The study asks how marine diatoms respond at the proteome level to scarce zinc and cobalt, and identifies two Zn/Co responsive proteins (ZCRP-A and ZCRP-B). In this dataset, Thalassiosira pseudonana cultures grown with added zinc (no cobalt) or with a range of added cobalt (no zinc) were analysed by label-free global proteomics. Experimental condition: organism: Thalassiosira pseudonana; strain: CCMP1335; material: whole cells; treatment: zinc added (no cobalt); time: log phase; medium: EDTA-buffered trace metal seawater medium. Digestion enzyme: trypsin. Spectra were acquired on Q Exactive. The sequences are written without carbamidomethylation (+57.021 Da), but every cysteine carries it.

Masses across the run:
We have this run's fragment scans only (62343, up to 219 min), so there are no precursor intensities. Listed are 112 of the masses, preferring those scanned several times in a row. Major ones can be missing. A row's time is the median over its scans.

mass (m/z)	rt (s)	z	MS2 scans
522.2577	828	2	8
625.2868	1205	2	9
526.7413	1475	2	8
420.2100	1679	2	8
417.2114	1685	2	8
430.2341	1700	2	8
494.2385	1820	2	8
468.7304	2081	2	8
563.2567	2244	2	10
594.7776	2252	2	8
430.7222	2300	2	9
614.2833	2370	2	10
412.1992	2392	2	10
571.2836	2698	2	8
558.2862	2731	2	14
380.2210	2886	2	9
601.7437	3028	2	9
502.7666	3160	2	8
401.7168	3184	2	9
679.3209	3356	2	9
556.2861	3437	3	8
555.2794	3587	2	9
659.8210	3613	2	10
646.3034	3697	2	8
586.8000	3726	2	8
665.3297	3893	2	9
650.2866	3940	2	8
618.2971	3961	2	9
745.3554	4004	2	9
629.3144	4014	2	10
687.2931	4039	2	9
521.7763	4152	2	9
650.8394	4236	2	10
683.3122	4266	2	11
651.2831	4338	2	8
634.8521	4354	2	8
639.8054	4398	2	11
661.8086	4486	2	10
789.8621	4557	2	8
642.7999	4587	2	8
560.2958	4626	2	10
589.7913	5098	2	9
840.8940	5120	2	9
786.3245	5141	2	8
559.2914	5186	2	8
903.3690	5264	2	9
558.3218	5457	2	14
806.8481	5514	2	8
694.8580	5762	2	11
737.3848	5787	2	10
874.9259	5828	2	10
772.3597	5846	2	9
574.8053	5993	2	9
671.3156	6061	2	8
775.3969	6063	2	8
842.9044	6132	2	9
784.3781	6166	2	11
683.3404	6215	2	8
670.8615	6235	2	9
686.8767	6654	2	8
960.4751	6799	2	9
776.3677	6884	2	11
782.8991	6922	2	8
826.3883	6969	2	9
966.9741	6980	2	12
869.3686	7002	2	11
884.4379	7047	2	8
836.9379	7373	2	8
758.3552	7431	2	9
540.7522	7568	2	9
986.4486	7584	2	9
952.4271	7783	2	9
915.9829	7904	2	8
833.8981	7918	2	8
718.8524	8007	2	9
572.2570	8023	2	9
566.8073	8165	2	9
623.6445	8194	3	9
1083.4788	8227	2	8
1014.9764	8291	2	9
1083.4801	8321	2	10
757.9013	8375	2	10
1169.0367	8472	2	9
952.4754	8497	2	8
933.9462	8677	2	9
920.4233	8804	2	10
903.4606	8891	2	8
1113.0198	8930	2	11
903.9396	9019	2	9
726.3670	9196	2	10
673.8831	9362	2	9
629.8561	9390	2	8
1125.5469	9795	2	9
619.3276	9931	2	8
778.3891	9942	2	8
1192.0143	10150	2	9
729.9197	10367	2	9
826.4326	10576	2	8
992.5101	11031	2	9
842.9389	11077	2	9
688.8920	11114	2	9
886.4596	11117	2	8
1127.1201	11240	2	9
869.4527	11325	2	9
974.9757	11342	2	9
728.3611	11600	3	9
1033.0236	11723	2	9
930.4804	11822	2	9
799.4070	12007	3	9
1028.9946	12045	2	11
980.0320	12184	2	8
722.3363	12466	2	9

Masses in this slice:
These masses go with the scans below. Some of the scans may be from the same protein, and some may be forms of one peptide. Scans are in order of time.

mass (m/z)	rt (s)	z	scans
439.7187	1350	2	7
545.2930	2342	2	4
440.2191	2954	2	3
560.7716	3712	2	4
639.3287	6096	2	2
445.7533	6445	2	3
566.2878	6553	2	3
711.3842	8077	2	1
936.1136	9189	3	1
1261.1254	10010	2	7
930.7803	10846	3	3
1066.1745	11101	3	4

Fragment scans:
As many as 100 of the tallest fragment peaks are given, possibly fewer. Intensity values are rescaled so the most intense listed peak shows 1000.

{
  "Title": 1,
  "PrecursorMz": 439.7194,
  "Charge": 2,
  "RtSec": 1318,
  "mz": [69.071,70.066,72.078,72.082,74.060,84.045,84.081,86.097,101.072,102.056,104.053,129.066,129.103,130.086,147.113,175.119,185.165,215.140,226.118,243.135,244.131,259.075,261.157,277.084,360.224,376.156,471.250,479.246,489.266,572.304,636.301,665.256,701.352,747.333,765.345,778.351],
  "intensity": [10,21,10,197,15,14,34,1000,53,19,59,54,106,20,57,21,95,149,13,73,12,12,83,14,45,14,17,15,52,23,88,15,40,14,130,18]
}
Interpretation: IEM[Oxidation]EVNK, confident
Matched peaks: Imm-L/I 86.097, Imm-V 72.082, a2 215.140, y6 765.345, y1-H2O 129.103, y5 636.301, y2 261.157, b2 243.135, Imm-M 104.053, y1 147.113, y4 489.266, y3 360.224, Imm-K-NH3 84.081, y5-CH4SO 572.304, y1-NH3 130.086, Imm-E 102.056, y4-H2O 471.250, y6-H2O 747.333, internal EM[Oxidation] 277.084, internal M[Oxidation]EV 376.156, Imm-E-H2O 84.045, internal EM[Oxidation]-H2O 259.075, y2-NH3 244.131

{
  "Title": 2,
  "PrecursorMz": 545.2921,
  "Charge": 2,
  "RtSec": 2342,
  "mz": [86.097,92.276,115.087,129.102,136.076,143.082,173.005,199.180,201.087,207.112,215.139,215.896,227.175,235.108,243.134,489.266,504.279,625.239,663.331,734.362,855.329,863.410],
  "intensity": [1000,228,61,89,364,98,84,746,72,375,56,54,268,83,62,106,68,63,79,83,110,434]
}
Interpretation: IIEASSPASSK, probable
Matched peaks: Imm-L/I 86.097, a2 199.180, y9 863.410, b2 227.175, y5 489.266, y1-H2O 129.102, y8 734.362, y7 663.331, internal EA 201.087, internal IE 243.134, internal IE-CO 215.139

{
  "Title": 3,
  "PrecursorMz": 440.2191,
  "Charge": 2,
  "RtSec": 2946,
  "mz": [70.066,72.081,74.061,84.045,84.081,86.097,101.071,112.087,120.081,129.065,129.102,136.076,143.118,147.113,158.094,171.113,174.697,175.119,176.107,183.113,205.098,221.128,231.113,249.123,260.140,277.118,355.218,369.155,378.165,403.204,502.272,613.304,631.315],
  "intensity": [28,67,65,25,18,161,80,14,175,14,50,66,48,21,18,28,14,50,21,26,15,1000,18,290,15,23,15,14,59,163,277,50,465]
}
Interpretation: TFEVGNGR, confident
Matched peaks: a2 221.128, y6 631.315, b2 249.123, y5 502.272, Imm-F 120.081, y4 403.204, Imm-V 72.081, a1 74.061, b3 378.165, y1 175.119, y6-H2O 613.304, Imm-E-H2O 84.045, internal FE 277.118, b2-H2O 231.113, y1-NH3 158.094, Imm-R-NH3 112.087

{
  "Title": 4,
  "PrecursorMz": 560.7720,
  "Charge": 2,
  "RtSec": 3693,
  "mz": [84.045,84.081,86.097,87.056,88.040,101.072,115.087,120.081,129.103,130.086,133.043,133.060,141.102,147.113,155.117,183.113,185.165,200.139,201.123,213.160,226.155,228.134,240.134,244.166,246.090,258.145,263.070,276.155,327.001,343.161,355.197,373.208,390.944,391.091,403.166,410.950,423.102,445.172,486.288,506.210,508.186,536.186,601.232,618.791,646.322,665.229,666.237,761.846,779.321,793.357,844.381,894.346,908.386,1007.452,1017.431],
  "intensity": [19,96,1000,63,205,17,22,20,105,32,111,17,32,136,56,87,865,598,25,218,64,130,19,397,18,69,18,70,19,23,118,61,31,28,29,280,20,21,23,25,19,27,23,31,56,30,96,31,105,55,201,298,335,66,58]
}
Interpretation: LVDM[Oxidation]CIEPK, confident
Matched peaks: Imm-L/I 86.097, a2 185.165, y2 244.166, y7 908.386, b2 213.160, Imm-D 88.040, y7-CH4SO 844.381, y1 147.113, y3-H2O 355.197, Imm-C(cam) 133.043, y1-H2O 129.103, Imm-K-NH3 84.081, y8 1007.452, y2-H2O 226.155, y3 373.208, y5 646.322, y6 793.357, y1-NH3 130.086, internal CIE 403.166, internal DM[Oxidation]CI 536.186, y4 486.288, internal DM[Oxidation]C 423.102, Imm-E-H2O 84.045, internal DM[Oxidation] 263.070

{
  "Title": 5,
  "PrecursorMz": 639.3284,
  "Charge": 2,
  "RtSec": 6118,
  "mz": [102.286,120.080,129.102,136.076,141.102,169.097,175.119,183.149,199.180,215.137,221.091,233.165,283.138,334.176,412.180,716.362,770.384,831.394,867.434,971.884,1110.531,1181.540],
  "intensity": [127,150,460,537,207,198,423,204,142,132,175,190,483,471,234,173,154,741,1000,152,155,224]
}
Interpretation: YGLIDQGNELR, confident
Matched peaks: y7 831.394, Imm-Y 136.076, b3 334.176, y1 175.119, b2 221.091, y6 716.362

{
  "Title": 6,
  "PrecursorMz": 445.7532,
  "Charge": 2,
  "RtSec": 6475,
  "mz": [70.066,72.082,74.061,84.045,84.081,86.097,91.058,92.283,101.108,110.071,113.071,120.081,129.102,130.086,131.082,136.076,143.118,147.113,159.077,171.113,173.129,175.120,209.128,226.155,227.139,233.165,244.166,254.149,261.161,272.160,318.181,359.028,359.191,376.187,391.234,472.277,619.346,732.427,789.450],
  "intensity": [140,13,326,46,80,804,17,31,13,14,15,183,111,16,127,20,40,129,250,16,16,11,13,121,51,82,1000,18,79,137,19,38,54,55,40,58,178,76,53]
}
Interpretation: TGLFLDPK, confident
Matched peaks: y2 244.166, Imm-L/I 86.097, a1 74.061, b2 159.077, Imm-F 120.081, y5 619.346, Imm-P 70.066, b3 272.160, y1 147.113, a2 131.082, y2-H2O 226.155, y1-H2O 129.102, internal LF-CO 233.165, Imm-K-NH3 84.081, internal LF 261.161, y6 732.427, y4 472.277, internal FLD 376.187, y3 359.191, y7 789.450, y2-NH3 227.139, internal GL-CO 143.118, internal GLF 318.181, b3-H2O 254.149, internal GL 171.113, y1-NH3 130.086, Imm-K 101.108

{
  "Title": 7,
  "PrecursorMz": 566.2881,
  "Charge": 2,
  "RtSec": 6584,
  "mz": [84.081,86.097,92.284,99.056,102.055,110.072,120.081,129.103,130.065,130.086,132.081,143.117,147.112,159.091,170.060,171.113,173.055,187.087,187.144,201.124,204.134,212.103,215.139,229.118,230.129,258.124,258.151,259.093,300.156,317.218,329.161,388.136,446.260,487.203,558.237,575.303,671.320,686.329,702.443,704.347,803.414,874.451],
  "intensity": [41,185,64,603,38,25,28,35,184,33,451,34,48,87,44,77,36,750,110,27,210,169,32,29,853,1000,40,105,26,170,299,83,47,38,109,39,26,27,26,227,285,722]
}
Interpretation: AWAVEEEIGK, confident
Matched peaks: b2 258.124, a2 230.129, y8 874.451, b3 329.161, y7 803.414, y6 704.347, y2 204.134, Imm-L/I 86.097, y3 317.218, internal EE 259.093, Imm-W 159.091, internal EEE 388.136, internal AV 171.113, y1 147.112, y4 446.260, Imm-K-NH3 84.081, y5 575.303, internal VEEE 487.203, Imm-E 102.055, y1-H2O 129.103, internal AV-CO 143.117, y1-NH3 130.086, internal VE 229.118, y6-H2O 686.329, internal VE-CO 201.124, internal AVE 300.156

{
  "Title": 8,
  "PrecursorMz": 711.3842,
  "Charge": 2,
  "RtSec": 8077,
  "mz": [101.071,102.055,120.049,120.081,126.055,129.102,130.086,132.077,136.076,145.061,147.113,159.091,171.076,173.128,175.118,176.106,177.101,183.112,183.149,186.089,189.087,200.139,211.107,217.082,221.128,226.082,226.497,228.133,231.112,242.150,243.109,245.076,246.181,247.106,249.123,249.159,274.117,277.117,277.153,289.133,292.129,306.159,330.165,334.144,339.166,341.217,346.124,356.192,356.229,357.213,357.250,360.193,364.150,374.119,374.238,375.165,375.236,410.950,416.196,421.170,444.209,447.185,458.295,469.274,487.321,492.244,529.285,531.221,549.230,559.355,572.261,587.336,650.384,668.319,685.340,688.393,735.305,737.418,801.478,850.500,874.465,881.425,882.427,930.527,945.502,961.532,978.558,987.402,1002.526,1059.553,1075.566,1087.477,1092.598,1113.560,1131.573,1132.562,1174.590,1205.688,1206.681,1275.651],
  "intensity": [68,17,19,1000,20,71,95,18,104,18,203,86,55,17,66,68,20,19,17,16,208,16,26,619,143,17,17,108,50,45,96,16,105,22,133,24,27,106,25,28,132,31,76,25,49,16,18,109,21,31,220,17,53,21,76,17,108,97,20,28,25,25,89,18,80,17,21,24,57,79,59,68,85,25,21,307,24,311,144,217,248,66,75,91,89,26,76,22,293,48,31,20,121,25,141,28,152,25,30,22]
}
Interpretation: SELNQLSYLQVK, confident
Matched peaks: b2 217.082, y6 737.418, y7 850.500, a2 189.087, y1 147.113, y9 1092.598, internal LNQ 356.192, y2 246.181, Imm-Y 136.076, y1-NH3 130.086, y5 650.384, y4 487.321, y3 374.238, b3 330.165, y8 978.558, y1-H2O 129.102, Imm-Q 101.071, b5 572.261, y3-NH3 357.213, y9-NH3 1075.566, y8-NH3 961.532, y10 1205.688, b4 444.209, b6-NH3 668.319, b11 1275.651, y3-H2O 356.229, b6 685.340, internal LNQL 469.274, Imm-E 102.055, internal QLSY 492.244, internal LQV 341.217
Probable second peptide in the scan: SGFEGAWTETPLK (2+), giving b2 145.061, b3 292.129, y3 357.250, b4 421.170, y4 458.295, b6 549.230, y5 587.336, b7 735.305, y7 874.465, y8 945.502, y9 1002.526

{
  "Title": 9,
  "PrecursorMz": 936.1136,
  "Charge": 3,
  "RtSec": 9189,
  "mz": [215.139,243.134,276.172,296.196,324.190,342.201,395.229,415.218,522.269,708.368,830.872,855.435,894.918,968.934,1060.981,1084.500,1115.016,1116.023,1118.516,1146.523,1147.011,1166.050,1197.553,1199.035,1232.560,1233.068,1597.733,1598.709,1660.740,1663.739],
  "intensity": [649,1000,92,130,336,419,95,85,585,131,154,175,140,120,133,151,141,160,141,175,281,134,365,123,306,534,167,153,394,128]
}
Interpretation: ELVATGN[Deamidated]GGAFKPGFQM[Oxidation]GGDFSVPSYR, likely or ELVATGN[Deamidated]GGAFKP[Oxidation]GFQMGGDFSVPSYR, unlikely
The peaks do not settle the modification site.
Matched peaks for the first candidate: b2 243.134, a2 215.139, y4 522.269, y24++ 1233.068, b3 342.201, y15 1660.740, y23++ 1197.553, b3-H2O 324.190, y22++ 1147.011, y7 855.435, y15++ 830.872, y10 1084.500, y21++ 1118.516, y22-CH4SO++ 1115.016, y16++ 894.918, y20++ 1060.981, y6 708.368, b4-H2O 395.229, internal FK 276.172

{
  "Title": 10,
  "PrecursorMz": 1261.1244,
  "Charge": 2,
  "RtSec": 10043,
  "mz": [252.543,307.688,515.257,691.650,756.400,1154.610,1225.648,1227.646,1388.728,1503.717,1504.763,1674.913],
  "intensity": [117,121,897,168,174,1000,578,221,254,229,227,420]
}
Interpretation: IVFTEEEGIDYAPTTVQLPGGER, probable
Matched peaks: y11 1154.610, y5 515.257, y12 1225.648, y13 1388.728, y14 1503.717, y7 756.400

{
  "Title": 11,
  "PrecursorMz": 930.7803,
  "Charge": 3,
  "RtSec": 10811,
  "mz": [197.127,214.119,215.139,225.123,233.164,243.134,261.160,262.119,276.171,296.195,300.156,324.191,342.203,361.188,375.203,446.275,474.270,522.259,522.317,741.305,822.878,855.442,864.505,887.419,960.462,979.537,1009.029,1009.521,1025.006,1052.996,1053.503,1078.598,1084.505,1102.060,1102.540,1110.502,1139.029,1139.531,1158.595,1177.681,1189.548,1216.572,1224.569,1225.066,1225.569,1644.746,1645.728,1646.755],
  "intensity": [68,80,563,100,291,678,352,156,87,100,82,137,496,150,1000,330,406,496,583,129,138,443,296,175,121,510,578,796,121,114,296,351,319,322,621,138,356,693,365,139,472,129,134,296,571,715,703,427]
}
Interpretation: ELVATGN[Deamidated]GGAFKPGFQMGGDFSVPSYR, probable
Matched peaks: y15 1644.746, y22++ iso1 1139.531, b2 243.134, y24++ iso1 1225.569, a2 215.139, b3 342.203, y23++ 1189.548, y7 855.442, y22++ 1139.029, y10 1084.505, y24++ 1225.066, y15++ 822.878, b3-H2O 324.191, y17++ 960.462, y20++ 1052.996, b2-H2O 225.123

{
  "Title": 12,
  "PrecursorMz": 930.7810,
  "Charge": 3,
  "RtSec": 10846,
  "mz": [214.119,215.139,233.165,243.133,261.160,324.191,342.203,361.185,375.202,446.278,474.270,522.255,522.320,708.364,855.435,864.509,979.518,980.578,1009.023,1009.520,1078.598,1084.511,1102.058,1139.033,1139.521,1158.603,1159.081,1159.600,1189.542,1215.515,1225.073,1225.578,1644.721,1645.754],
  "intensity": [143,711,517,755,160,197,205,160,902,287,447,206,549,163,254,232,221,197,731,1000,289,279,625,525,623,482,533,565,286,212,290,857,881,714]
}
The same precursor as scan 11. Shared peaks include scan 11's b2, b3, y7, y10, y15, y22++, y23++ and y24++.
Interpretation: ELVATGN[Deamidated]GGAFKPGFQMGGDFSVPSYR, likely or ELVATGNGGAFKPGFQ[Deamidated]MGGDFSVPSYR, unlikely
The peaks do not settle the modification site.
Matched peaks for the first candidate: y15 1644.721, b2 243.133, a2 215.139, y22++ 1139.033, y24++ 1225.073, y23++ 1189.542, y10 1084.511, y7 855.435, b3 342.203, b3-H2O 324.191, y6 708.364

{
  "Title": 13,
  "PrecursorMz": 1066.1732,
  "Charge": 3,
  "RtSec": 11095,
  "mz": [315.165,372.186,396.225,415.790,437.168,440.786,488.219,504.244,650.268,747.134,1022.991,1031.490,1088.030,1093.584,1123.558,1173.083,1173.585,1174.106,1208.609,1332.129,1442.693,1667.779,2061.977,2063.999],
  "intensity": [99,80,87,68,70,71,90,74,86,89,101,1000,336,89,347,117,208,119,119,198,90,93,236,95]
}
Interpretation: GGVTGYDMAVALPGLQSGEEGDAELFKENNK, probable
Matched peaks: y19++ 1031.490, y21++ 1123.558, y20++ 1088.030, y19 2061.977, y22++ iso1 1173.585, y23++ 1208.609, y22++ 1173.083, y19-NH3++ 1022.991, b4 315.165, internal PGLQ 396.225, b7 650.268, b5 372.186, y4 504.244, internal TGYD 437.168

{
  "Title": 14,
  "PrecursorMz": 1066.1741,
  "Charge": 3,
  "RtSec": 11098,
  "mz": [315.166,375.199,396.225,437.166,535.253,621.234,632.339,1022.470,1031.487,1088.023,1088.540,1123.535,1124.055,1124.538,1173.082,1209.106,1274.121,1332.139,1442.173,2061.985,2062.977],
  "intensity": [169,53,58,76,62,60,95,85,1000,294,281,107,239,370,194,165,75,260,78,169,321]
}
The same precursor as scan 13 and at about the same time. Recurring here: that scan's b4, y19, y19++, y20++, y21++ and y22++.
Interpretation: GGVTGYDMAVALPGLQSGEEGDAELFKENNK, probable
Matched peaks: y19++ 1031.487, y19 iso1 2062.977, y20++ 1088.023, y22++ 1173.082, y19 2061.985, b4 315.166, y21++ 1123.535, y5 632.339, b11 1022.470, internal TGYD 437.166, y24++ 1274.121, b6 535.253, internal PGLQ 396.225, y3 375.199

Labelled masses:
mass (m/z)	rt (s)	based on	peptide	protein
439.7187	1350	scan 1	IEM[Oxidation]EVNK	PsbO
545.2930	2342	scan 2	IIEASSPASSK	Signal peptidase complex subunit 3 (B8CCG8)
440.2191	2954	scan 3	TFEVGNGR	PsbO
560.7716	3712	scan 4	LVDM[Oxidation]CIEPK	PsbO
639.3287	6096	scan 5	YGLIDQGNELR	Signal peptidase complex subunit 3 (B8CCG8)
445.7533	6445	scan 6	TGLFLDPK	PsbO
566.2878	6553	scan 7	AWAVEEEIGK	PsbO
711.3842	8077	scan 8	SELNQLSYLQVK	PsbO
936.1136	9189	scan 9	ELVATGN[Deamidated]GGAFKPGFQM[Oxidation]GGDFSVPSYR (site uncertain)	PsbO
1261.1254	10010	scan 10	IVFTEEEGIDYAPTTVQLPGGER	PsbO
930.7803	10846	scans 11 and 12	ELVATGN[Deamidated]GGAFKPGFQMGGDFSVPSYR	PsbO
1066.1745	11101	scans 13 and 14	GGVTGYDMAVALPGLQSGEEGDAELFKENNK	PsbO

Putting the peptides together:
- Scans 1, 3, 4, 6, 7, 8, 9, 10, 11, 13 and 14: 9 peptides of Oxygen-evolving enhancer protein 1 (PsbO, B8C4I5, Thalassiosira pseudonana). These scans cover residues 62-73, 98-116, 151-173, 182-216 and 219-264 of its 305 residues. Scan 12 may belong here too.
- Scans 2 and 5: 2 peptides of Signal peptidase complex subunit 3 (THAPSDRAFT_9852, B8CCG8, Thalassiosira pseudonana). These scans cover residues 106-116 and 127-137 of its 176 residues.